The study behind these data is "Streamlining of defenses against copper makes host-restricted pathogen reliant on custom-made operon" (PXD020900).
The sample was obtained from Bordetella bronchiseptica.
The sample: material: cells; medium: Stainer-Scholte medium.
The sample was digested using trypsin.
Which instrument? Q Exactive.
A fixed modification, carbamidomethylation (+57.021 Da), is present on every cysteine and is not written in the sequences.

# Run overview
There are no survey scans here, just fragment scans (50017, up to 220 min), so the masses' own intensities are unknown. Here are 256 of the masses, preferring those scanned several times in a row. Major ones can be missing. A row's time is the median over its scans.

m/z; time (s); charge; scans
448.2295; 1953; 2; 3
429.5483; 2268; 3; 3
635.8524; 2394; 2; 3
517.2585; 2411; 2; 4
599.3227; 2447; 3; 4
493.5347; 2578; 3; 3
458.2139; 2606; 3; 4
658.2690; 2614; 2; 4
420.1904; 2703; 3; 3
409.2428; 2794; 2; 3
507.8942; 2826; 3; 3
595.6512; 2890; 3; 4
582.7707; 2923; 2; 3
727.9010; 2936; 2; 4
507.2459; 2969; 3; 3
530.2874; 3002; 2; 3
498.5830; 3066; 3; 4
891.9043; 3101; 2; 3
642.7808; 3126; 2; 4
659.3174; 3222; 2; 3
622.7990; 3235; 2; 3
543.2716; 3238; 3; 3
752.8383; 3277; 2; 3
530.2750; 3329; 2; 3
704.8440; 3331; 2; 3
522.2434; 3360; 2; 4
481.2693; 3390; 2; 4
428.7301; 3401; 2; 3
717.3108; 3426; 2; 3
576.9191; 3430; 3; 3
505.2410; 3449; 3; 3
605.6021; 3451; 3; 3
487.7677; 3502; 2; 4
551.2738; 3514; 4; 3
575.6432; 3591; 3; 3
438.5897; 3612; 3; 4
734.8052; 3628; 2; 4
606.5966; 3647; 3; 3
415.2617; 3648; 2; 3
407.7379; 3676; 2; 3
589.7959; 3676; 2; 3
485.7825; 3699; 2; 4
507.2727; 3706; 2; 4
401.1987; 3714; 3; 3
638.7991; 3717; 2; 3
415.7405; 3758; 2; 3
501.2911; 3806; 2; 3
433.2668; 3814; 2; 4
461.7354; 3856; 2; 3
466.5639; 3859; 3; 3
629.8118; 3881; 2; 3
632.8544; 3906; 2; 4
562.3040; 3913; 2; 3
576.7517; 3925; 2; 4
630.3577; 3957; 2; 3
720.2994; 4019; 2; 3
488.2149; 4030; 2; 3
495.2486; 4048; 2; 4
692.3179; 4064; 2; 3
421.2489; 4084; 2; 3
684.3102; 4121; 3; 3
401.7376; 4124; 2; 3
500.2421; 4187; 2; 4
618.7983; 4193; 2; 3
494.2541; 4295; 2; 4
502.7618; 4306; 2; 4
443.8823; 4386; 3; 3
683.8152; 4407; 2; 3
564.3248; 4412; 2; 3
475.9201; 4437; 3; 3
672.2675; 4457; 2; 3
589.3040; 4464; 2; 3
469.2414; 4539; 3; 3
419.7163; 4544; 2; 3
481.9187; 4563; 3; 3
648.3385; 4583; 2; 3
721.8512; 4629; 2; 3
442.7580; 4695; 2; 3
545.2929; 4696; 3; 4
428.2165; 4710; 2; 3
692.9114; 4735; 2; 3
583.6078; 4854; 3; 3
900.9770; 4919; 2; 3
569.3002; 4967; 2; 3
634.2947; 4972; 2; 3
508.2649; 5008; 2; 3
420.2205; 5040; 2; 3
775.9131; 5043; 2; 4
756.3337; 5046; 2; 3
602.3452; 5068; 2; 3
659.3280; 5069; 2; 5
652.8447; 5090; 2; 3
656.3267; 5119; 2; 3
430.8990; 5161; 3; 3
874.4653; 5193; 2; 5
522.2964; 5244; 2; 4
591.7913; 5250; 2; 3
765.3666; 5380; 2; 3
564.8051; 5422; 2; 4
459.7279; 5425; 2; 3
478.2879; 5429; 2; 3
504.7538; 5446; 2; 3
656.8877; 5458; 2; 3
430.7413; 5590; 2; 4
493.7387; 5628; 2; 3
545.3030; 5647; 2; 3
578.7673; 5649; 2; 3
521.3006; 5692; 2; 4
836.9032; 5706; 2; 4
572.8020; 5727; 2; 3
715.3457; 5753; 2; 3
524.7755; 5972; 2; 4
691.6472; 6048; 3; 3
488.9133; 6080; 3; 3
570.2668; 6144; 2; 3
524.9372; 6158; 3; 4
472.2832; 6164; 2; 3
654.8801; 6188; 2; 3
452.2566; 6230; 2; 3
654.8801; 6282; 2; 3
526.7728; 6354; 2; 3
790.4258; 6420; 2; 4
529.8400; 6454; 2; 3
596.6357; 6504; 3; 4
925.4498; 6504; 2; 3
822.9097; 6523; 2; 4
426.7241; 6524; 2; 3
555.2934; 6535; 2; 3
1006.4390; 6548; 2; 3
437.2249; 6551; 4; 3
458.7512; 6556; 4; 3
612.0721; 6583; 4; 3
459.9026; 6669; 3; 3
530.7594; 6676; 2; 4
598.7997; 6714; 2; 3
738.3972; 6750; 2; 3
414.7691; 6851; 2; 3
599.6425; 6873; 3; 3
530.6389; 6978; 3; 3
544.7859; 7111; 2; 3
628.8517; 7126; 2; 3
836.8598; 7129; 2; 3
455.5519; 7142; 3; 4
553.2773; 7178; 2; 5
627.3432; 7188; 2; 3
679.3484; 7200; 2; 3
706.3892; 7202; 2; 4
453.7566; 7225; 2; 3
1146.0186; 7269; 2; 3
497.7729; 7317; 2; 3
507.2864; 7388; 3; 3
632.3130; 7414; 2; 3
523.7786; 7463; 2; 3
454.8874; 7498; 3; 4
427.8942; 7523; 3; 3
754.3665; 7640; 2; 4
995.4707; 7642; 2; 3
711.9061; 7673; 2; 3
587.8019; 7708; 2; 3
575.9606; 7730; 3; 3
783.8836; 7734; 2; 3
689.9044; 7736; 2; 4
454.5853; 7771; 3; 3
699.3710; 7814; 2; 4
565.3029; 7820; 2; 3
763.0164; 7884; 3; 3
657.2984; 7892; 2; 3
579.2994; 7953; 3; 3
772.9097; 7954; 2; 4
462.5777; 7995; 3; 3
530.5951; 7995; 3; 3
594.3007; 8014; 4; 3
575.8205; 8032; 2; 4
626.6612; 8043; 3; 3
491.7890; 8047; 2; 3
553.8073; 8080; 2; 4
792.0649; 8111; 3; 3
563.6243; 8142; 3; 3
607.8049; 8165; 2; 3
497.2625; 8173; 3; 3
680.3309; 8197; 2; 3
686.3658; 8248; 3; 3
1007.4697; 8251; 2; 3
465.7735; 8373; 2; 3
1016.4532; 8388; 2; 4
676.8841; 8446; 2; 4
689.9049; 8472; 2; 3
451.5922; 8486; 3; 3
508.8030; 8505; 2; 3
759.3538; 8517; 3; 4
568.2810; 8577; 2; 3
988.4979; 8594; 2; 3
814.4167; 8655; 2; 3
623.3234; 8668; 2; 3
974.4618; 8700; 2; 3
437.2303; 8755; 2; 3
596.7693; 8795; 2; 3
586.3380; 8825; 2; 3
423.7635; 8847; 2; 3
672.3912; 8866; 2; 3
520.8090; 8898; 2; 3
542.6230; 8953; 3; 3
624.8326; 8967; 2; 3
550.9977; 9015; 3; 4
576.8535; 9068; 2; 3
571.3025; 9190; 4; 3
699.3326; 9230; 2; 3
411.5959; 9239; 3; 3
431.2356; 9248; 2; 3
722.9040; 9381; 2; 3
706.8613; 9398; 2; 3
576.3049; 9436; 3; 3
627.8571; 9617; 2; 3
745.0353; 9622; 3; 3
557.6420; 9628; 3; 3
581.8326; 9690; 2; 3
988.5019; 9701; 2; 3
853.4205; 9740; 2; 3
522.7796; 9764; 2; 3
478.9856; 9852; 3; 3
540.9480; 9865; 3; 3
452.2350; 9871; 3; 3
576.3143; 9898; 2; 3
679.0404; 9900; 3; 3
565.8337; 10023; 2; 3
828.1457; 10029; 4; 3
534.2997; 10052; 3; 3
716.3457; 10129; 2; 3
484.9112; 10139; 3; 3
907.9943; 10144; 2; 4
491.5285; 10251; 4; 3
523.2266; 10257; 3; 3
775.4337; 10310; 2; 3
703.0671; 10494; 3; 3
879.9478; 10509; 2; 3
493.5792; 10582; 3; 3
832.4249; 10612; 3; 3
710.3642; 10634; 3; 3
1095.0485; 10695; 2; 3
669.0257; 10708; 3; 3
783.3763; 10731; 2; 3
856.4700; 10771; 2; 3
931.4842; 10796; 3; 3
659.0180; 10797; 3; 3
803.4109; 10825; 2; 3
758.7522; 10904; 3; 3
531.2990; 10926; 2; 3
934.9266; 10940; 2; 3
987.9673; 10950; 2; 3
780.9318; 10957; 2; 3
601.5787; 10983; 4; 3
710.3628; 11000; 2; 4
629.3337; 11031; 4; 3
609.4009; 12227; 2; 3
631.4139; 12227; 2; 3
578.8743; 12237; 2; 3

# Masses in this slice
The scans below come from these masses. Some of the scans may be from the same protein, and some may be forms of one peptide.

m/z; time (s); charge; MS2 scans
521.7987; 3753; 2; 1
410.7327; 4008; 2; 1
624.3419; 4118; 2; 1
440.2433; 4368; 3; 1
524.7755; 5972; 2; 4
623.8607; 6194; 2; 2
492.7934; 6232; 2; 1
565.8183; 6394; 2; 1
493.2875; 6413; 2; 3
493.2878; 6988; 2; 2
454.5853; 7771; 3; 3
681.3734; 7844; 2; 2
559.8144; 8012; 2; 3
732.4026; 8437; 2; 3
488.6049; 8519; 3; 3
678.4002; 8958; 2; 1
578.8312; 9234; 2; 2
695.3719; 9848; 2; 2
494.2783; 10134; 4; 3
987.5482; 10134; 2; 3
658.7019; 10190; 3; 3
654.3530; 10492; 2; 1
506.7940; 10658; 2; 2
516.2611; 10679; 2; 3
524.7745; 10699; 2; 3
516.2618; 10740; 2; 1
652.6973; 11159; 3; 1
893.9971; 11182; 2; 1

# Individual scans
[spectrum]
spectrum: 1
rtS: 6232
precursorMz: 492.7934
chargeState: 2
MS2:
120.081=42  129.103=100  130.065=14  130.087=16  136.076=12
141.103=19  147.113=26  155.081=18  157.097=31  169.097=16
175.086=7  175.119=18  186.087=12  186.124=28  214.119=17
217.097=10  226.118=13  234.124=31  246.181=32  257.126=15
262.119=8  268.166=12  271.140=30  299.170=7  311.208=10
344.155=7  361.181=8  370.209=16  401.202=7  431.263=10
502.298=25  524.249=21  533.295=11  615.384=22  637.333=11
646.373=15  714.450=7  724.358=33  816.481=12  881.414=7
ID: GVNVLANAVK
ID confidence: confident, 99%
Competing matches: none
Protein: Chaperonin GroEL (groEL, Q7WNS4)
Annotated peaks: 147.11 = y1, 246.18 = y2, 431.26 = y4, 502.30 = y5, 615.38 = y6, 714.45 = y7, 157.10 = b2, 271.14 = b3, 370.21 = b4, 130.09 = y1-NH3, 129.10 = a2, 186.09 = internal AN, 186.12 = internal VN-CO, 214.12 = internal VN, 257.13 = internal ANA, 299.17 = internal LAN

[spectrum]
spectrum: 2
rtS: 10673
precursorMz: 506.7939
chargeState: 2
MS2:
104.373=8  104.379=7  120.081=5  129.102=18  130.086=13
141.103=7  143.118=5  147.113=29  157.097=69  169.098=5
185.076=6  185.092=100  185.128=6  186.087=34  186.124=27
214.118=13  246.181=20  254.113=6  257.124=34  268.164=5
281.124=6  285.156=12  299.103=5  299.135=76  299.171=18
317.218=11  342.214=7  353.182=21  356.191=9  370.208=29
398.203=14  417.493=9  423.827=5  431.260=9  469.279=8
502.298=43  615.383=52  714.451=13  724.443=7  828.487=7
Relative to scan 1, the neutral mass is about 28.00 Da heavier. Shared peaks include scan 1's y1, y2, y4, y5, y6 and y7. Shifted by that mass: scan 1's b2 to 185.09, b3 to 299.14, b4 to 398.20.
ID: (fo)-GVNVLANAVK
ID confidence: probable, 85%
Competing matches: none
Protein: Chaperonin GroEL (groEL, Q7WNS4)
Annotated peaks: 147.11 = y1, 246.18 = y2, 317.22 = y3, 431.26 = y4, 502.30 = y5, 615.38 = y6, 714.45 = y7, 828.49 = y8, 185.09 = b2, 299.14 = b3, 398.20 = b4, 129.10 = y1-H2O, 130.09 = y1-NH3, 281.12 = b3-H2O, 157.10 = a2, 370.21 = a4, 185.13 = internal LA, 186.09 = internal AN, 186.12 = internal VN-CO, 214.12 = internal VN, 257.12 = internal ANA, 285.16 = internal NAV, 299.17 = internal LAN, 356.19 = internal ANAV

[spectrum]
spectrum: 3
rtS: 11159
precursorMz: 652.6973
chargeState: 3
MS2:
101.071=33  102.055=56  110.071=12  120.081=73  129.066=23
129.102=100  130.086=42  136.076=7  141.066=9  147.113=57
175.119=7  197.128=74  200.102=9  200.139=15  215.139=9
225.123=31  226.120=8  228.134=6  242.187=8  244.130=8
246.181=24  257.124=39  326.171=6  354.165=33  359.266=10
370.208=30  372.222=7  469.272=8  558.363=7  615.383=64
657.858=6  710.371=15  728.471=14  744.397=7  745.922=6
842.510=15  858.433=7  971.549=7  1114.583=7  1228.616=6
ID: EIELKD(-h2o)KFENIGAQLVK
ID confidence: possible, 50%
Competing matches: EIE(-h2o)LKDKFENIGAQLVK - unlikely, 20%; E(-h2o)IELKDKFENIGAQLVK - unlikely, 20%
Protein: Chaperonin GroEL (groEL, Q7WNS4)
Annotated peaks (first sequence): 147.11 = y1, 246.18 = y2, 359.27 = y3, 558.36 = y5, 615.38 = y6, 728.47 = y7, 842.51 = y8, 971.55 = y9, 710.37 = b6, 1114.58 = b9, 1228.62 = b10, 129.10 = y1-H2O, 130.09 = y1-NH3, 225.12 = b2-H2O, 354.17 = b3-H2O, 102.06 = a1, 215.14 = a2, 129.07 = internal GA, 200.10 = internal AQ, 200.14 = internal NI-CO, 226.12 = internal KD(-h2o), 228.13 = internal NI, 242.19 = internal LK, 257.12 = internal GAQ, 370.21 = internal IGAQ, 101.07 = imm. Q, 120.08 = imm. F

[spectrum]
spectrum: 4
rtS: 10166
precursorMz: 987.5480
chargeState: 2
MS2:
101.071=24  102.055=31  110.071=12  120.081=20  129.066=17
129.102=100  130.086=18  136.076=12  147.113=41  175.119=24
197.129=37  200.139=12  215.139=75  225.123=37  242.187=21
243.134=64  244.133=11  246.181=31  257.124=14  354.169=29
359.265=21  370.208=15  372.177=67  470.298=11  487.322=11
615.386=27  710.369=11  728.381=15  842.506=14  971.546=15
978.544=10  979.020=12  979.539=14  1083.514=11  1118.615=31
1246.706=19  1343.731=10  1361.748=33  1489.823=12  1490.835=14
ID: EIELKDKFENIGAQLVK
ID confidence: confident, 99%
Competing matches: none
Protein: Chaperonin GroEL (groEL, Q7WNS4)
Annotated peaks: 147.11 = y1, 246.18 = y2, 359.27 = y3, 487.32 = y4, 615.39 = y6, 842.51 = y8, 971.55 = y9, 1118.62 = y10, 1246.71 = y11, 1361.75 = y12, 1489.82 = y13, 243.13 = b2, 372.18 = b3, 728.38 = b6, 129.10 = y1-H2O, 130.09 = y1-NH3, 470.30 = y4-NH3, 1343.73 = y12-H2O, 225.12 = b2-H2O, 354.17 = b3-H2O, 710.37 = b6-H2O, 102.06 = a1, 215.14 = a2, 978.54 = p-H2O^2, 979.02 = p-NH3^2, 129.07 = internal GA, 242.19 = internal LK, 257.12 = internal GAQ, 370.21 = internal IGAQ, 101.07 = imm. Q, 120.08 = imm. F, 1490.84 = y13 isotope

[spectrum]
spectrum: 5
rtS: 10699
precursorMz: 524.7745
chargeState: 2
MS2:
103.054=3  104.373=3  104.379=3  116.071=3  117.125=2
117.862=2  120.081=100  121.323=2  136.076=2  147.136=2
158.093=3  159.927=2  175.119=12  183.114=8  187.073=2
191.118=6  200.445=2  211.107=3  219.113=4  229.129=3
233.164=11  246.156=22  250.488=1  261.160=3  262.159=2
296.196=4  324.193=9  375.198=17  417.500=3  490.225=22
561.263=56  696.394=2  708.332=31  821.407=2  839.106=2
ID: QVLFADEAR
ID confidence: confident, 99%
Competing matches: none
Protein: Chaperonin GroEL (groEL, Q7WNS4)
Annotated peaks: 175.12 = y1, 246.16 = y2, 375.20 = y3, 490.23 = y4, 561.26 = y5, 708.33 = y6, 158.09 = y1-NH3, 229.13 = y2-NH3, 211.11 = b2-NH3, 324.19 = b3-NH3, 187.07 = internal AD, 191.12 = internal FA-CO, 219.11 = internal FA, 233.16 = internal LF-CO, 261.16 = internal LF, 120.08 = imm. F

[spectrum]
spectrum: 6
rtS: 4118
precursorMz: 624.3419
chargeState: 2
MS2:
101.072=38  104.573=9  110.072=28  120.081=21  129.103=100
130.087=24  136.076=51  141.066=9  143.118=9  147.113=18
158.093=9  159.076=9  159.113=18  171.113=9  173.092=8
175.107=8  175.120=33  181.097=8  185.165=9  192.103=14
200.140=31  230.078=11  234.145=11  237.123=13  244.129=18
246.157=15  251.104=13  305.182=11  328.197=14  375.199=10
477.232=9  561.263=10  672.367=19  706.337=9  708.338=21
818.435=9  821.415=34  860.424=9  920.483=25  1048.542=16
Compared with scan 5, the neutral mass is about 199.13 Da heavier. Shared peaks include that scan's y1, y2, y3, y5 and y6.
ID: AKQVLFADEAR
ID confidence: confident, 99%
Competing matches: none
Protein: Chaperonin GroEL (groEL, Q7WNS4)
Annotated peaks: 175.12 = y1, 246.16 = y2, 375.20 = y3, 561.26 = y5, 708.34 = y6, 821.42 = y7, 920.48 = y8, 1048.54 = y9, 200.14 = b2, 328.20 = b3, 158.09 = y1-NH3, 101.07 = imm. Q, 120.08 = imm. F

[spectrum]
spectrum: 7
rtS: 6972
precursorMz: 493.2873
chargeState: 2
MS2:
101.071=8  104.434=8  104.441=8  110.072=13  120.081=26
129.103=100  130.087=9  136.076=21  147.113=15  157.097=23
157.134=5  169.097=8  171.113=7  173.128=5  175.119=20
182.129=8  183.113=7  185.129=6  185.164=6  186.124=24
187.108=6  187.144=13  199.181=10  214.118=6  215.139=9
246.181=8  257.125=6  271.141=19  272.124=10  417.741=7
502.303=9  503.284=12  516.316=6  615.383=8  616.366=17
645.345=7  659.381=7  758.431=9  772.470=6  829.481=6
Compared with scan 1, this peptide measures about 0.99 Da heavier. Shared peaks include that scan's b2, b3, y1 and y2. Shifted by that mass: scan 1's y5 to 503.28, y6 to 616.37.
ID: GVNVLAN(deam)AVK
ID confidence: likely, 80%
Competing matches: GVN(deam)VLANAVK - unlikely, 15%
Protein: Chaperonin GroEL (groEL, Q7WNS4)
Annotated peaks (first sequence): 147.11 = y1, 246.18 = y2, 503.28 = y5, 616.37 = y6, 829.48 = y8, 157.10 = b2, 271.14 = b3, 130.09 = y1-NH3, 129.10 = a2, 157.13 = internal LA-CO, 171.11 = internal AV, 185.13 = internal LA, 186.12 = internal VN-CO, 214.12 = internal VN

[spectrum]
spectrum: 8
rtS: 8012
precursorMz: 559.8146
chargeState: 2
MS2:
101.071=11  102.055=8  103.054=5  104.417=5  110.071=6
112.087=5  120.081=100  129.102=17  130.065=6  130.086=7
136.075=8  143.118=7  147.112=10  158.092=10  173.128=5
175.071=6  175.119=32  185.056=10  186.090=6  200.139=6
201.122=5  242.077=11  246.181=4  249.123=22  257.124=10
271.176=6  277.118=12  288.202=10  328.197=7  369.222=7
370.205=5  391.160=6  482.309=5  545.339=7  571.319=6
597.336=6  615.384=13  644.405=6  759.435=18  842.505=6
Against scan 4, the neutral mass is about 855.47 Da lighter. Recurring here: scan 4's y1, y2, y6 and y8.
ID: FENIGAQLVK
ID confidence: confident, 99%
Competing matches: none
Protein: Chaperonin GroEL (groEL, Q7WNS4)
Annotated peaks: 147.11 = y1, 246.18 = y2, 615.38 = y6, 842.51 = y8, 277.12 = b2, 391.16 = b3, 129.10 = y1-H2O, 130.09 = y1-NH3, 249.12 = a2, 257.12 = internal GAQ, 370.21 = internal IGAQ, 101.07 = imm. Q, 102.06 = imm. E, 120.08 = imm. F

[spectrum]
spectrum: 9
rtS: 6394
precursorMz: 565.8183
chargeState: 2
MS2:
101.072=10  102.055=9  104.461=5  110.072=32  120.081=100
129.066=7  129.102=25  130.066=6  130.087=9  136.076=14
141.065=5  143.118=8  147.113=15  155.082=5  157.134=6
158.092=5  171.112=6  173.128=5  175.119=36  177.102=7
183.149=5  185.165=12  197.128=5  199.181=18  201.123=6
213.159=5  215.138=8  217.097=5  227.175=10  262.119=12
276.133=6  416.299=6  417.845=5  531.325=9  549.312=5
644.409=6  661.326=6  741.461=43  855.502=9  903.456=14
ID: AGFNPIDLKR
ID confidence: confident, 99%
Competing matches: none
Protein: Chaperonin GroEL (groEL, Q7WNS4)
Annotated peaks: 175.12 = y1, 416.30 = y3, 531.33 = y4, 644.41 = y5, 741.46 = y6, 855.50 = y7, 129.07 = b2, 276.13 = b3, 158.09 = y1-NH3, 101.07 = a2, 262.12 = internal FN, 120.08 = imm. F

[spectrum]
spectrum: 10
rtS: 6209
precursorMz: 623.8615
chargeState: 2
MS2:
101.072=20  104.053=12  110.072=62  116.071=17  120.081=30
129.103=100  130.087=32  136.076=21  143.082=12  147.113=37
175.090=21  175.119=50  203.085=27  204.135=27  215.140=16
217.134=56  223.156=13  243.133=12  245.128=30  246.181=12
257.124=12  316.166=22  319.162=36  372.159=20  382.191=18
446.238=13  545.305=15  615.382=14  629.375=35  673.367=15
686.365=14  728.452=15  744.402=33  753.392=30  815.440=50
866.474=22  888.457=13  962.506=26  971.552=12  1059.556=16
Relative to scan 8, this peptide measures about 128.09 Da heavier. Recurring here: scan 8's y1, y2 and y6.
ID: KFENIGAQLVK
ID confidence: probable, 95%
Competing matches: none
Protein: Chaperonin GroEL (groEL, Q7WNS4)
Annotated peaks: 147.11 = y1, 246.18 = y2, 615.38 = y6, 971.55 = y9, 888.46 = b8, 129.10 = y1-H2O, 130.09 = y1-NH3, 101.07 = imm. Q, 120.08 = imm. F

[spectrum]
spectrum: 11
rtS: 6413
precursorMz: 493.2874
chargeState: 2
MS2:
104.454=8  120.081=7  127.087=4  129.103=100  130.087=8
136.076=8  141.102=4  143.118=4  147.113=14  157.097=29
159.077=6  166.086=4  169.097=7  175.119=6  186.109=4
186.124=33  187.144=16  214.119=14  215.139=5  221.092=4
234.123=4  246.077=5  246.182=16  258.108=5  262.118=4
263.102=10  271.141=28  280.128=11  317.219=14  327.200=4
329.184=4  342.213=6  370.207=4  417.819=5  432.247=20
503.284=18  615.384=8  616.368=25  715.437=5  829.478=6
Compared with scan 1, the neutral mass is about 0.99 Da heavier. Shared peaks include scan 1's b2, b3, b4, y1 and y2. Moved by the same mass: that scan's y4 to 432.25, y5 to 503.28, y6 to 616.37, y7 to 715.44.
ID: GVNVLAN(deam)AVK
ID confidence: confident, 99%
Competing matches: none
Protein: Chaperonin GroEL (groEL, Q7WNS4)
Annotated peaks: 147.11 = y1, 246.18 = y2, 317.22 = y3, 432.25 = y4, 503.28 = y5, 616.37 = y6, 715.44 = y7, 829.48 = y8, 157.10 = b2, 271.14 = b3, 370.21 = b4, 130.09 = y1-NH3, 129.10 = a2, 342.21 = a4, 186.12 = internal VN-CO, 214.12 = internal VN, 258.11 = internal AN(deam)A

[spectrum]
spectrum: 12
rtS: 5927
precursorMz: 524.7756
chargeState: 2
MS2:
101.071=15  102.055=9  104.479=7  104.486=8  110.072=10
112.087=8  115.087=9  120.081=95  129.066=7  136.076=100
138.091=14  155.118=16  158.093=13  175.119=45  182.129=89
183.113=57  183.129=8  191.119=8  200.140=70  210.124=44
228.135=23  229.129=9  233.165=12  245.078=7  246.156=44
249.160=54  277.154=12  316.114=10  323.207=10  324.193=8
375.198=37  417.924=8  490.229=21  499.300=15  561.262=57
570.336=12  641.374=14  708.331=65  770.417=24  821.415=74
The same precursor as scan 5, but 80 min earlier. Recurring here: that scan's y1, y2, y3, y4, y5 and y6.
ID: QVLFADEAR
ID confidence: confident, 99%
Competing matches: none
Protein: Chaperonin GroEL (groEL, Q7WNS4)
Annotated peaks: 175.12 = y1, 246.16 = y2, 375.20 = y3, 490.23 = y4, 561.26 = y5, 708.33 = y6, 821.42 = y7, 228.14 = b2, 158.09 = y1-NH3, 229.13 = y2-NH3, 210.12 = b2-H2O, 323.21 = b3-H2O, 324.19 = b3-NH3, 101.07 = a1, 200.14 = a2, 245.08 = internal DE, 316.11 = internal ADE, 102.06 = imm. E, 112.09 = imm. R-NH3, 120.08 = imm. F
Looks chimeric with: YLEAAGGPLR, 2+, precursor 523.79. Ions: 277.15 = b2, 499.30 = y5, 570.34 = y6, 641.37 = y7, 770.42 = y8

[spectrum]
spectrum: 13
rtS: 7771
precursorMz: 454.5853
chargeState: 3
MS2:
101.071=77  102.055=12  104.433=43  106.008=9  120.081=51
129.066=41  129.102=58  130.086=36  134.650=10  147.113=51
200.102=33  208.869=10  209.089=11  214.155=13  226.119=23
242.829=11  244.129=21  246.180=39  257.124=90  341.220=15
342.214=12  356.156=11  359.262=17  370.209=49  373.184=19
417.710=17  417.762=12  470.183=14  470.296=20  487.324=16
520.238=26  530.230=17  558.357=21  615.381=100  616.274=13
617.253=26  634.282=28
Compared with scan 10, this peptide measures about 115.03 Da heavier. Recurring here: scan 10's y1, y2 and y6.
ID: DKFENIGAQLVK
ID confidence: confident, 99%
Competing matches: none
Protein: Chaperonin GroEL (groEL, Q7WNS4)
Annotated peaks: 147.11 = y1, 246.18 = y2, 359.26 = y3, 487.32 = y4, 558.36 = y5, 615.38 = y6, 244.13 = b2, 520.24 = b4, 634.28 = b5, 129.10 = y1-H2O, 130.09 = y1-NH3, 470.30 = y4-NH3, 226.12 = b2-H2O, 373.18 = b3-H2O, 616.27 = b5-H2O, 617.25 = b5-NH3, 129.07 = internal GA, 200.10 = internal AQ, 257.12 = internal GAQ, 341.22 = internal QLV, 370.21 = internal IGAQ, 101.07 = imm. Q, 102.06 = imm. E, 120.08 = imm. F

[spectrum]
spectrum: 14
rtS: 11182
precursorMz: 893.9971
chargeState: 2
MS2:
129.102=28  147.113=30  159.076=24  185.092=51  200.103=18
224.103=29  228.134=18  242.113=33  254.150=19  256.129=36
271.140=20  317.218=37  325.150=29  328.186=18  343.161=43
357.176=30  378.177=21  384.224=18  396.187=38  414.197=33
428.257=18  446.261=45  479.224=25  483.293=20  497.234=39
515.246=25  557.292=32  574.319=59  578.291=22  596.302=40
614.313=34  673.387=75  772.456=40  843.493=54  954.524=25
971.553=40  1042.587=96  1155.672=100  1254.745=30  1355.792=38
ID: GTTTATVLAQAVVQEGLK
ID confidence: confident, 99%
Competing matches: none
Protein: Chaperonin GroEL (groEL, Q7WNS4)
Annotated peaks: 147.11 = y1, 317.22 = y3, 446.26 = y4, 574.32 = y5, 673.39 = y6, 772.46 = y7, 843.49 = y8, 971.55 = y9, 1042.59 = y10, 1155.67 = y11, 1254.75 = y12, 1355.79 = y13, 159.08 = b2, 129.10 = y1-H2O, 557.29 = y5-NH3, 954.52 = y9-NH3, 242.11 = b3-H2O, 343.16 = b4-H2O, 414.20 = b5-H2O, 515.25 = b6-H2O, 614.31 = b7-H2O, 200.10 = internal AQ, 228.13 = internal VQ, 271.14 = internal AQA, 357.18 = internal VQE, 384.22 = internal LAQA

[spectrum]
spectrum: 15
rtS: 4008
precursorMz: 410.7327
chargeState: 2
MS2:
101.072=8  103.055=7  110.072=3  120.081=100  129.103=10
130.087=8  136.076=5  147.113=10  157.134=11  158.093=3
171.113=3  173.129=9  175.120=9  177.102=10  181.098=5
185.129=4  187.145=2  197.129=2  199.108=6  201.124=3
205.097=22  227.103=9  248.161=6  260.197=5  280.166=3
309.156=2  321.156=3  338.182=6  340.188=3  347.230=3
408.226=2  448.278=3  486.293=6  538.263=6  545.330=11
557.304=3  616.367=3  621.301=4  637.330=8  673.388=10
ID: FGAPTVTK
ID confidence: confident, 99%
Competing matches: none
Protein: Chaperonin GroEL (groEL, Q7WNS4)
Annotated peaks: 147.11 = y1, 248.16 = y2, 347.23 = y3, 448.28 = y4, 545.33 = y5, 616.37 = y6, 673.39 = y7, 205.10 = b2, 129.10 = y1-H2O, 130.09 = y1-NH3, 177.10 = a2, 171.11 = internal PT-CO, 173.13 = internal TV-CO, 181.10 = internal PT-H2O, 199.11 = internal PT, 201.12 = internal TV, 120.08 = imm. F

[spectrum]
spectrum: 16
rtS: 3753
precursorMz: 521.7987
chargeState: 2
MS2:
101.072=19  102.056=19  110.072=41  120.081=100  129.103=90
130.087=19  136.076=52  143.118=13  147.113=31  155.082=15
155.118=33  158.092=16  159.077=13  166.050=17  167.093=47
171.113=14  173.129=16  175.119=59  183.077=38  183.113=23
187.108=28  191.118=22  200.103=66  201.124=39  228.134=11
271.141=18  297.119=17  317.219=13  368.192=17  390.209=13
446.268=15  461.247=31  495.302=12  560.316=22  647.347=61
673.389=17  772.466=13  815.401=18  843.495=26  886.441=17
Relative to scan 14, this peptide measures about 744.40 Da lighter. Recurring here: that scan's y1, y3, y6 and y8.
ID: AQAVVQEGLK
ID confidence: confident, 99%
Competing matches: none
Protein: Chaperonin GroEL (groEL, Q7WNS4)
Annotated peaks: 147.11 = y1, 317.22 = y3, 673.39 = y6, 843.50 = y8, 200.10 = b2, 271.14 = b3, 129.10 = y1-H2O, 130.09 = y1-NH3, 183.08 = b2-NH3, 101.07 = imm. Q, 102.06 = imm. E

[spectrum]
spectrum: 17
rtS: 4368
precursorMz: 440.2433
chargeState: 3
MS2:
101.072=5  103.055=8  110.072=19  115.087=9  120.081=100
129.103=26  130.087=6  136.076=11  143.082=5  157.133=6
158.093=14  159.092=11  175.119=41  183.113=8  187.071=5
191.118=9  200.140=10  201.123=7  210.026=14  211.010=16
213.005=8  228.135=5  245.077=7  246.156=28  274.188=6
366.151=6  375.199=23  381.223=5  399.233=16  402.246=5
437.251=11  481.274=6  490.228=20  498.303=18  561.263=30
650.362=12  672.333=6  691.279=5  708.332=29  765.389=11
Compared with scan 6, the neutral mass is about 71.04 Da heavier. The peaks in common include scan 6's y1, y2, y3, y5 and y6. Shifted by that mass: scan 6's b3 to 399.23 (b4 here).
ID: AAKQVLFADEAR
ID confidence: confident, 99%
Competing matches: none
Protein: Chaperonin GroEL (groEL, Q7WNS4)
Annotated peaks: 175.12 = y1, 246.16 = y2, 375.20 = y3, 490.23 = y4, 561.26 = y5, 708.33 = y6, 143.08 = b2, 399.23 = b4, 498.30 = b5, 158.09 = y1-NH3, 381.22 = b4-H2O, 191.12 = b4-H2O^2, 481.27 = b5-NH3, 115.09 = a2, 187.07 = internal AD, 200.14 = internal AK, 228.14 = internal QV, 245.08 = internal DE, 101.07 = imm. Q, 120.08 = imm. F

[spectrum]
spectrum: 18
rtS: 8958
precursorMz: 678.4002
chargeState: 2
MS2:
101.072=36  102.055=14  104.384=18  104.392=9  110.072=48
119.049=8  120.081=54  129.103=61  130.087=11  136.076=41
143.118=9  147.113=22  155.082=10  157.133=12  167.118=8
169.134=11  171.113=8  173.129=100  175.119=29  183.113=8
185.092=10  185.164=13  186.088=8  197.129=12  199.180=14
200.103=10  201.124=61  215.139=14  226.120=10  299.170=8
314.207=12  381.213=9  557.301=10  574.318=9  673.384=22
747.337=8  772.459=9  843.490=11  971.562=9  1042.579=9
Compared with scan 16, the neutral mass is about 313.20 Da heavier. Shared peaks include that scan's y1, y6 and y8.
ID: TVLAQAVVQEGLK
ID confidence: confident, 99%
Competing matches: none
Protein: Chaperonin GroEL (groEL, Q7WNS4)
Annotated peaks: 147.11 = y1, 574.32 = y5, 673.38 = y6, 772.46 = y7, 843.49 = y8, 971.56 = y9, 1042.58 = y10, 201.12 = b2, 314.21 = b3, 129.10 = y1-H2O, 130.09 = y1-NH3, 557.30 = y5-NH3, 183.11 = b2-H2O, 173.13 = a2, 299.17 = internal QAV, 101.07 = imm. Q, 102.06 = imm. E

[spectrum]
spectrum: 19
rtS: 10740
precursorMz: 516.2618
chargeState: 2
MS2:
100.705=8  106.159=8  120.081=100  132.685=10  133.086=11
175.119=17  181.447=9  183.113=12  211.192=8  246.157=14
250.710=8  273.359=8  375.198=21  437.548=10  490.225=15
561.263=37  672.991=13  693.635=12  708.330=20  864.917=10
Against scan 5, this peptide measures about 17.03 Da lighter. The peaks in common include that scan's y1, y2, y3, y4, y5 and y6.
ID: (pyro)-QVLFADEAR
ID confidence: confident, 99%
Competing matches: none
Protein: Chaperonin GroEL (groEL, Q7WNS4)
Annotated peaks: 175.12 = y1, 246.16 = y2, 375.20 = y3, 490.23 = y4, 561.26 = y5, 708.33 = y6, 183.11 = a2, 120.08 = imm. F

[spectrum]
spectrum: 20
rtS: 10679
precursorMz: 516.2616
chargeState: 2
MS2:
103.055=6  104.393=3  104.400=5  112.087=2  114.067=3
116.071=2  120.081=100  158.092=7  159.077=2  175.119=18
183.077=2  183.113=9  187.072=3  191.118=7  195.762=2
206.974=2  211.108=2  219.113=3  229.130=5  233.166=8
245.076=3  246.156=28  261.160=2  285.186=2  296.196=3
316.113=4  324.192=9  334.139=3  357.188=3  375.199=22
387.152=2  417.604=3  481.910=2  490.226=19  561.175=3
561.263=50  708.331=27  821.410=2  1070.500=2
The same precursor as scan 19. Shared peaks include that scan's y1, y2, y3, y4, y5 and y6.
ID: (pyro)-QVLFADEAR
ID confidence: confident, 99%
Competing matches: none
Protein: Chaperonin GroEL (groEL, Q7WNS4)
Annotated peaks: 175.12 = y1, 246.16 = y2, 375.20 = y3, 490.23 = y4, 561.26 = y5, 708.33 = y6, 821.41 = y7, 211.11 = b2, 324.19 = b3, 158.09 = y1-NH3, 229.13 = y2-NH3, 357.19 = y3-H2O, 183.11 = a2, 296.20 = a3, 159.08 = internal AD-CO, 187.07 = internal AD, 191.12 = internal FA-CO, 219.11 = internal FA, 233.17 = internal LF-CO, 245.08 = internal DE, 261.16 = internal LF, 316.11 = internal ADE, 334.14 = internal FAD, 387.15 = internal ADEA, 112.09 = imm. R-NH3, 120.08 = imm. F

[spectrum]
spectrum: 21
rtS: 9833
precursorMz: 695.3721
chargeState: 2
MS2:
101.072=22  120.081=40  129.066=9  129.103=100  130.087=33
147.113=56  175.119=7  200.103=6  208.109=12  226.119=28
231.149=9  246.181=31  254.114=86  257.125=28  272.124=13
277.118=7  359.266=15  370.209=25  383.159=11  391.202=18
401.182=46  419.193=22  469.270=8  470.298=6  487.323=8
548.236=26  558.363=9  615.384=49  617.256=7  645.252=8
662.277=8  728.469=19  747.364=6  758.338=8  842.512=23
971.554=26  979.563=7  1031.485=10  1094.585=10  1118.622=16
Compared with scan 13, this peptide measures about 28.00 Da heavier. Recurring here: that scan's y1, y2, y3, y4, y5 and y6. Shifted by that mass: that scan's b2 to 272.12, b4 to 548.24, b5 to 662.28.
ID: (fo)-DKFENIGAQLVK
ID confidence: probable, 90%
Competing matches: none
Protein: Chaperonin GroEL (groEL, Q7WNS4)
Annotated peaks: 147.11 = y1, 246.18 = y2, 359.27 = y3, 487.32 = y4, 558.36 = y5, 615.38 = y6, 728.47 = y7, 842.51 = y8, 971.55 = y9, 1118.62 = y10, 272.12 = b2, 419.19 = b3, 548.24 = b4, 662.28 = b5, 1031.49 = b9, 129.10 = y1-H2O, 130.09 = y1-NH3, 470.30 = y4-NH3, 254.11 = b2-H2O, 401.18 = b3-H2O, 645.25 = b5-NH3, 758.34 = b6-NH3, 391.20 = a3, 129.07 = internal GA, 200.10 = internal AQ, 257.13 = internal GAQ, 277.12 = internal FE, 370.21 = internal IGAQ, 101.07 = imm. Q, 120.08 = imm. F

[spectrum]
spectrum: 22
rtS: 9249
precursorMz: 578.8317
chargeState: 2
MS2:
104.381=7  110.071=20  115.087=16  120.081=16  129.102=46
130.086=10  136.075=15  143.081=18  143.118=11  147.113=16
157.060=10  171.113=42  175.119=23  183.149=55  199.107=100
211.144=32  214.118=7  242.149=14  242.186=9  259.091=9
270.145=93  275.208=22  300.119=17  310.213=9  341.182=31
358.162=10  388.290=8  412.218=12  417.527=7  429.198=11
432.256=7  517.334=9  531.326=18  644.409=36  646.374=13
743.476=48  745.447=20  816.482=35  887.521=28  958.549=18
ID: (fo)-AVAAAVEELKK
ID confidence: probable, 85%
Competing matches: none
Protein: Chaperonin GroEL (groEL, Q7WNS4)
Annotated peaks: 147.11 = y1, 275.21 = y2, 388.29 = y3, 517.33 = y4, 646.37 = y5, 745.45 = y6, 816.48 = y7, 887.52 = y8, 958.55 = y9, 199.11 = b2, 270.15 = b3, 341.18 = b4, 412.22 = b5, 129.10 = y1-H2O, 130.09 = y1-NH3, 171.11 = a2, 242.15 = a3, 115.09 = internal AA-CO, 143.08 = internal AA, 214.12 = internal AAA, 242.19 = internal LK, 259.09 = internal EE, 358.16 = internal VEE, 429.20 = internal AVEE

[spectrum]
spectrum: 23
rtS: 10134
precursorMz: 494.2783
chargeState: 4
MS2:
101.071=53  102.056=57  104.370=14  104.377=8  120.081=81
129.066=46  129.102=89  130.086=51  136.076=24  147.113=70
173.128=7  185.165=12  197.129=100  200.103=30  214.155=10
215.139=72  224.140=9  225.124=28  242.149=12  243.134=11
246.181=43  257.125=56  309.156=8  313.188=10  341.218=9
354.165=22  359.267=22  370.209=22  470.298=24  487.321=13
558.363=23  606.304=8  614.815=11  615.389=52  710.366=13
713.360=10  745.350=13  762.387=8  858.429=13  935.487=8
The same neutral mass as scan 4, in a different charge state. The peaks in common include scan 4's b2, y1, y2, y3, y4 and y6.
ID: EIELKDKFENIGAQLVK
ID confidence: probable, 90%
Competing matches: none
Protein: Chaperonin GroEL (groEL, Q7WNS4)
Annotated peaks: 147.11 = y1, 246.18 = y2, 359.27 = y3, 487.32 = y4, 558.36 = y5, 615.39 = y6, 243.13 = b2, 129.10 = y1-H2O, 130.09 = y1-NH3, 470.30 = y4-NH3, 225.12 = b2-H2O, 354.17 = b3-H2O, 710.37 = b6-H2O, 614.82 = b10-H2O^2, 102.06 = a1, 215.14 = a2, 129.07 = internal GA, 200.10 = internal AQ, 214.16 = internal QL-CO, 242.15 = internal QL, 257.13 = internal GAQ, 313.19 = internal AQL, 341.22 = internal QLV, 370.21 = internal IGAQ, 101.07 = imm. Q, 120.08 = imm. F

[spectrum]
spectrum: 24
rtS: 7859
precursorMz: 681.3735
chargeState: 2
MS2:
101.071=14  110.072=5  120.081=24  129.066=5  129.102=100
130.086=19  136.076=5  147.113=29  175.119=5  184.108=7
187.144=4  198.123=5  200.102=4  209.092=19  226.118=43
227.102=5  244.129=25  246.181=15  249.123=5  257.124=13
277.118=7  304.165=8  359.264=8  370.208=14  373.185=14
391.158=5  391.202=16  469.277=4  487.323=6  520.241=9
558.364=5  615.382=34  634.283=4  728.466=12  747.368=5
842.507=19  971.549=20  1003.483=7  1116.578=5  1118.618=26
The same neutral mass as scan 13, at another charge. Shared peaks include scan 13's b4, b5, y1, y2, y3, y4, y5 and y6.
ID: DKFENIGAQLVK
ID confidence: confident, 99%
Competing matches: none
Protein: Chaperonin GroEL (groEL, Q7WNS4)
Annotated peaks: 147.11 = y1, 246.18 = y2, 359.26 = y3, 487.32 = y4, 558.36 = y5, 615.38 = y6, 728.47 = y7, 842.51 = y8, 971.55 = y9, 1118.62 = y10, 244.13 = b2, 391.20 = b3, 520.24 = b4, 634.28 = b5, 747.37 = b6, 1003.48 = b9, 129.10 = y1-H2O, 130.09 = y1-NH3, 226.12 = b2-H2O, 227.10 = b2-NH3, 373.19 = b3-H2O, 129.07 = internal GA, 200.10 = internal AQ, 249.12 = internal FE-CO, 257.12 = internal GAQ, 277.12 = internal FE, 370.21 = internal IGAQ, 391.16 = internal FEN, 101.07 = imm. Q, 120.08 = imm. F

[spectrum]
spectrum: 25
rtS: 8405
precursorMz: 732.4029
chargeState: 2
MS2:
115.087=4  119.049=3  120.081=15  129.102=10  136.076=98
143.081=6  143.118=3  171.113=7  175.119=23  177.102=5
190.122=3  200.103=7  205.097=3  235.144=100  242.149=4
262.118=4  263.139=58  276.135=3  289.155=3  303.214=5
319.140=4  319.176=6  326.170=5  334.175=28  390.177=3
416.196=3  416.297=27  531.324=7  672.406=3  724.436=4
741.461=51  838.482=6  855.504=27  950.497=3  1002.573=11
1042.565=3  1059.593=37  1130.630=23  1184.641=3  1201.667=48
Against scan 9, this peptide measures about 333.17 Da heavier. Recurring here: that scan's y1, y3, y4, y6 and y7.
ID: YVAAGFNPIDLKR
ID confidence: confident, 99%
Competing matches: none
Protein: Chaperonin GroEL (groEL, Q7WNS4)
Annotated peaks: 175.12 = y1, 303.21 = y2, 416.30 = y3, 531.32 = y4, 741.46 = y6, 855.50 = y7, 1002.57 = y8, 1059.59 = y9, 1130.63 = y10, 1201.67 = y11, 263.14 = b2, 334.18 = b3, 724.44 = y6-NH3, 838.48 = y7-NH3, 1042.57 = y9-NH3, 1184.64 = y11-NH3, 235.14 = a2, 115.09 = internal AA-CO, 143.08 = internal AA, 143.12 = internal VA-CO, 171.11 = internal VA, 177.10 = internal GF-CO, 200.10 = internal AAG, 205.10 = internal GF, 242.15 = internal VAA, 262.12 = internal FN, 276.14 = internal AGF, 319.14 = internal GFN, 326.17 = internal PID, 390.18 = internal AGFN, 120.08 = imm. F, 136.08 = imm. Y

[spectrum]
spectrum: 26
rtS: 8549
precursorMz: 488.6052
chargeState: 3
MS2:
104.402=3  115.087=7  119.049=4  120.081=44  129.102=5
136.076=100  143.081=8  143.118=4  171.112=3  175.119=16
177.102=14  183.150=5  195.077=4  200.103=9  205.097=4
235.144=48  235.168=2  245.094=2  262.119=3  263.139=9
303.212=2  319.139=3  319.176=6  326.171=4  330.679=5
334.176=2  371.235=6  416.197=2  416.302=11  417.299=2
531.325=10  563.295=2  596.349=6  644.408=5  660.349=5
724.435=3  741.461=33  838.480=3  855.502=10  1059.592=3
The same neutral mass as scan 25, at another charge, but 2 min later. Shared peaks include scan 25's b3, y1, y2, y3, y4, y6, y7 and y9.
ID: YVAAGFNPIDLKR
ID confidence: confident, 99%
Competing matches: none
Protein: Chaperonin GroEL (groEL, Q7WNS4)
Annotated peaks: 175.12 = y1, 303.21 = y2, 416.30 = y3, 531.33 = y4, 644.41 = y5, 741.46 = y6, 371.24 = y6^2, 855.50 = y7, 1059.59 = y9, 263.14 = b2, 334.18 = b3, 724.44 = y6-NH3, 838.48 = y7-NH3, 235.14 = a2, 115.09 = internal AA-CO, 143.08 = internal AA, 143.12 = internal VA-CO, 171.11 = internal VA, 177.10 = internal GF-CO, 200.10 = internal AAG, 205.10 = internal GF, 262.12 = internal FN, 319.14 = internal GFN, 326.17 = internal PID, 120.08 = imm. F, 136.08 = imm. Y

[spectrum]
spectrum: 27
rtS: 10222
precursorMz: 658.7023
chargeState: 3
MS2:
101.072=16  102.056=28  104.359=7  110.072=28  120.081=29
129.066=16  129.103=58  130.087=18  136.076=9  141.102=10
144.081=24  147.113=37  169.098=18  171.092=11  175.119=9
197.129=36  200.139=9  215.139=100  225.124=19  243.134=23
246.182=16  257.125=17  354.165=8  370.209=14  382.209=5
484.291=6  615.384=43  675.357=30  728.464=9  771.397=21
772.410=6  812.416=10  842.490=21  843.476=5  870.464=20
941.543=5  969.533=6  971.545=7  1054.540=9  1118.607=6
Same neutral mass as scan 23, in a different charge state. Recurring here: scan 23's b2, y1, y2 and y6.
ID: EIELKDKFENIGAQLVK
ID confidence: probable, 90%
Competing matches: none
Protein: Chaperonin GroEL (groEL, Q7WNS4)
Annotated peaks: 147.11 = y1, 246.18 = y2, 615.38 = y6, 728.46 = y7, 971.55 = y9, 1118.61 = y10, 243.13 = b2, 129.10 = y1-H2O, 130.09 = y1-NH3, 225.12 = b2-H2O, 354.17 = b3-H2O, 102.06 = a1, 215.14 = a2, 129.07 = internal GA, 257.13 = internal GAQ, 370.21 = internal IGAQ, 101.07 = imm. Q, 120.08 = imm. F

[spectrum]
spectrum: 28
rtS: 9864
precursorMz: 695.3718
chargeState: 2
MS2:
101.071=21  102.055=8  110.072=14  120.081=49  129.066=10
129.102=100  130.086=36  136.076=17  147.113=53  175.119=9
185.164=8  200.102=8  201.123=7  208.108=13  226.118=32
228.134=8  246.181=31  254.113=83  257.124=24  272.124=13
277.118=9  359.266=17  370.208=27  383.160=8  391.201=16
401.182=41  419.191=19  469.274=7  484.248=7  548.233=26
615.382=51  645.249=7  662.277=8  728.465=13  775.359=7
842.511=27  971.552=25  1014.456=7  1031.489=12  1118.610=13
The same precursor as scan 21. Recurring here: that scan's y1, y2, y3, y6, y7, y8, y9 and y10.
ID: (fo)-DKFENIGAQLVK
ID confidence: probable, 90%
Competing matches: none
Protein: Chaperonin GroEL (groEL, Q7WNS4)
Annotated peaks: 147.11 = y1, 246.18 = y2, 359.27 = y3, 615.38 = y6, 728.47 = y7, 842.51 = y8, 971.55 = y9, 1118.61 = y10, 272.12 = b2, 419.19 = b3, 548.23 = b4, 662.28 = b5, 775.36 = b6, 1031.49 = b9, 129.10 = y1-H2O, 130.09 = y1-NH3, 254.11 = b2-H2O, 401.18 = b3-H2O, 645.25 = b5-NH3, 1014.46 = b9-NH3, 391.20 = a3, 129.07 = internal GA, 200.10 = internal AQ, 228.13 = internal NI, 257.12 = internal GAQ, 277.12 = internal FE, 370.21 = internal IGAQ, 101.07 = imm. Q, 102.06 = imm. E, 120.08 = imm. F

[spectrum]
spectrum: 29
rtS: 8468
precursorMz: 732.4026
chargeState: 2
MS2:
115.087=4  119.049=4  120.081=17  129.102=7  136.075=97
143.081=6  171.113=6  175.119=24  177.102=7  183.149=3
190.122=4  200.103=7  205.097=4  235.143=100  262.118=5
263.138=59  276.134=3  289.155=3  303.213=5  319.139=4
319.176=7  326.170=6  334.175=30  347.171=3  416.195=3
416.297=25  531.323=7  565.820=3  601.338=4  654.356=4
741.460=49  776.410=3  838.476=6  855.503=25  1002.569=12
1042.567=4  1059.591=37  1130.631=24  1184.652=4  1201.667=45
Same precursor as scan 25. Recurring here: that scan's y3, y4, y6, y7, y8, y9, y10 and y11.
ID: YVAAGFNPIDLKR
ID confidence: confident, 99%
Competing matches: none
Protein: Chaperonin GroEL (groEL, Q7WNS4)
Annotated peaks: 175.12 = y1, 303.21 = y2, 416.30 = y3, 531.32 = y4, 741.46 = y6, 855.50 = y7, 1002.57 = y8, 1059.59 = y9, 1130.63 = y10, 565.82 = y10^2, 1201.67 = y11, 601.34 = y11^2, 263.14 = b2, 334.18 = b3, 838.48 = y7-NH3, 1042.57 = y9-NH3, 235.14 = a2, 115.09 = internal AA-CO, 143.08 = internal AA, 171.11 = internal VA, 177.10 = internal GF-CO, 200.10 = internal AAG, 205.10 = internal GF, 262.12 = internal FN, 276.13 = internal AGF, 319.14 = internal GFN, 326.17 = internal PID, 347.17 = internal AAGF, 416.20 = internal GFNP, 120.08 = imm. F, 136.08 = imm. Y

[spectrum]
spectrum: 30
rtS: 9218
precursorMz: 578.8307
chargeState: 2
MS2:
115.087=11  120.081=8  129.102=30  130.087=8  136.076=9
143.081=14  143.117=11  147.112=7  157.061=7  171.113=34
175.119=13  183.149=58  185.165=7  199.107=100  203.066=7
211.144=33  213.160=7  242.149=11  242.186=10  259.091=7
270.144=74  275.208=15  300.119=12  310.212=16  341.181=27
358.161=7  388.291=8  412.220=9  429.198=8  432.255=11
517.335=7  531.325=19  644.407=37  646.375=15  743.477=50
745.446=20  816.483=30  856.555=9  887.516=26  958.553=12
Same precursor as scan 22. Shared peaks include that scan's y2, y3, y4, y5, y6, y7, y8 and y9.
ID: (fo)-AVAAAVEELKK
ID confidence: probable, 85%
Competing matches: none
Protein: Chaperonin GroEL (groEL, Q7WNS4)
Annotated peaks: 147.11 = y1, 275.21 = y2, 388.29 = y3, 517.34 = y4, 646.38 = y5, 745.45 = y6, 816.48 = y7, 887.52 = y8, 958.55 = y9, 199.11 = b2, 270.14 = b3, 341.18 = b4, 412.22 = b5, 129.10 = y1-H2O, 130.09 = y1-NH3, 171.11 = a2, 242.15 = a3, 115.09 = internal AA-CO, 143.08 = internal AA, 242.19 = internal LK, 259.09 = internal EE, 358.16 = internal VEE, 429.20 = internal AVEE

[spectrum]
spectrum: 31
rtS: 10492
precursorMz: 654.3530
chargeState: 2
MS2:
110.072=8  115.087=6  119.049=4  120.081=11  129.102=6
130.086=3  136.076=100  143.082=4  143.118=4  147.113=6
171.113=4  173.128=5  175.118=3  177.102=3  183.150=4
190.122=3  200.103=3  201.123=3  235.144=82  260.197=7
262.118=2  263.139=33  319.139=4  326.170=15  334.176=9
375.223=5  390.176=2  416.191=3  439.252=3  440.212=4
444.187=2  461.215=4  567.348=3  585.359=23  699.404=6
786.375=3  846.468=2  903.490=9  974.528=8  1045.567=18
Relative to scan 29, this peptide measures about 156.10 Da lighter. Shared peaks include scan 29's b2 and b3. Shifted by that mass: that scan's y2 to 147.11 (y1 here), y3 to 260.20 (y2 here), y4 to 375.22 (y3 here), y6 to 585.36 (y5 here), y7 to 699.40 (y6 here).
ID: YVAAGFNPIDLK
ID confidence: confident, 99%
Competing matches: none
Protein: Chaperonin GroEL (groEL, Q7WNS4)
Annotated peaks: 147.11 = y1, 260.20 = y2, 375.22 = y3, 585.36 = y5, 699.40 = y6, 846.47 = y7, 903.49 = y8, 974.53 = y9, 1045.57 = y10, 263.14 = b2, 334.18 = b3, 129.10 = y1-H2O, 130.09 = y1-NH3, 567.35 = y5-H2O, 235.14 = a2, 115.09 = internal AA-CO, 143.08 = internal AA, 143.12 = internal VA-CO, 171.11 = internal VA, 200.10 = internal AAG, 262.12 = internal FN, 319.14 = internal GFN, 326.17 = internal PID, 390.18 = internal AGFN, 416.19 = internal GFNP, 439.25 = internal PIDL, 440.21 = internal NPID, 120.08 = imm. F, 136.08 = imm. Y

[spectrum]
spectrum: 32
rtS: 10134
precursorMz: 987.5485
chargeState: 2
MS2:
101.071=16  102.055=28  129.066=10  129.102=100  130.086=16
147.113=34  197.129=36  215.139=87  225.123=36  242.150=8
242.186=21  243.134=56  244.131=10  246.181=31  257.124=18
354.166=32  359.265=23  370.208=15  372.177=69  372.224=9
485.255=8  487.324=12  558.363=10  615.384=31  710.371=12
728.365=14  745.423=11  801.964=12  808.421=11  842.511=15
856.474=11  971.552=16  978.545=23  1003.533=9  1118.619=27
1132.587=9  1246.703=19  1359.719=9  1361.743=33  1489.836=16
The same precursor as scan 4. Recurring here: scan 4's y3, y4, y6, y8, y9, y10, y12 and y13.
ID: EIELKDKFENIGAQLVK
ID confidence: confident, 99%
Competing matches: none
Protein: Chaperonin GroEL (groEL, Q7WNS4)
Annotated peaks: 147.11 = y1, 246.18 = y2, 359.27 = y3, 487.32 = y4, 558.36 = y5, 615.38 = y6, 842.51 = y8, 971.55 = y9, 1118.62 = y10, 1361.74 = y12, 1489.84 = y13, 745.42 = y13^2, 801.96 = y14^2, 243.13 = b2, 372.18 = b3, 856.47 = b7, 1132.59 = b9, 1359.72 = b11, 808.42 = b14^2, 129.10 = y1-H2O, 130.09 = y1-NH3, 225.12 = b2-H2O, 354.17 = b3-H2O, 710.37 = b6-H2O, 102.06 = a1, 215.14 = a2, 978.55 = p-H2O^2, 129.07 = internal GA, 242.15 = internal QL, 242.19 = internal LK, 244.13 = internal KD, 257.12 = internal GAQ, 370.21 = internal IGAQ, 372.22 = internal KDK, 101.07 = imm. Q

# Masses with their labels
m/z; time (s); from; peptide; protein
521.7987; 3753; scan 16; AQAVVQEGLK; groEL
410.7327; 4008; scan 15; FGAPTVTK; groEL
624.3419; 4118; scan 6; AKQVLFADEAR; groEL
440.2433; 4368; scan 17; AAKQVLFADEAR; groEL
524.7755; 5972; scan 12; QVLFADEAR; groEL
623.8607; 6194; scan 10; KFENIGAQLVK; groEL
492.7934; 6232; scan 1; GVNVLANAVK; groEL
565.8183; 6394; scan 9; AGFNPIDLKR; groEL
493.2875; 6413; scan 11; GVNVLAN(deam)AVK; groEL
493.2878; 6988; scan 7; GVNVLAN(deam)AVK (site uncertain); groEL
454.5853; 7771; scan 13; DKFENIGAQLVK; groEL
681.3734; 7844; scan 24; DKFENIGAQLVK; groEL
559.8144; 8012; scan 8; FENIGAQLVK; groEL
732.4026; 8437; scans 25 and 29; YVAAGFNPIDLKR; groEL
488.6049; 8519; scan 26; YVAAGFNPIDLKR; groEL
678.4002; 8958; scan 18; TVLAQAVVQEGLK; groEL
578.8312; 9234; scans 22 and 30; (fo)-AVAAAVEELKK; groEL
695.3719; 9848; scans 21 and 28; (fo)-DKFENIGAQLVK; groEL
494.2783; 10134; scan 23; EIELKDKFENIGAQLVK; groEL
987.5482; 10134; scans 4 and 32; EIELKDKFENIGAQLVK; groEL
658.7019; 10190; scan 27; EIELKDKFENIGAQLVK; groEL
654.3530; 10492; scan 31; YVAAGFNPIDLK; groEL
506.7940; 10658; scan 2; (fo)-GVNVLANAVK; groEL
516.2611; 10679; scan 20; (pyro)-QVLFADEAR; groEL
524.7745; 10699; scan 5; QVLFADEAR; groEL
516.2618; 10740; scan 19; (pyro)-QVLFADEAR; groEL
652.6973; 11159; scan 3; EIELKD(-h2o)KFENIGAQLVK (site uncertain); groEL
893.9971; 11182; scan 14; GTTTATVLAQAVVQEGLK; groEL

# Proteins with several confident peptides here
- Scans 1, 2, 3, 4, 5, 6, 7, 8, 9, 10, 11, 12, 13, 14, 15, 16, 17, 18, 19, 20, 21, 22, 23, 24, 25, 26, 27, 28, 29, 30, 31 and 32: 16 peptides of Chaperonin GroEL (groEL, Q7WNS4). These scans cover residues 2-13, 19-28, 44-51, 59-75, 88-118 and 123-133 of its 547 residues.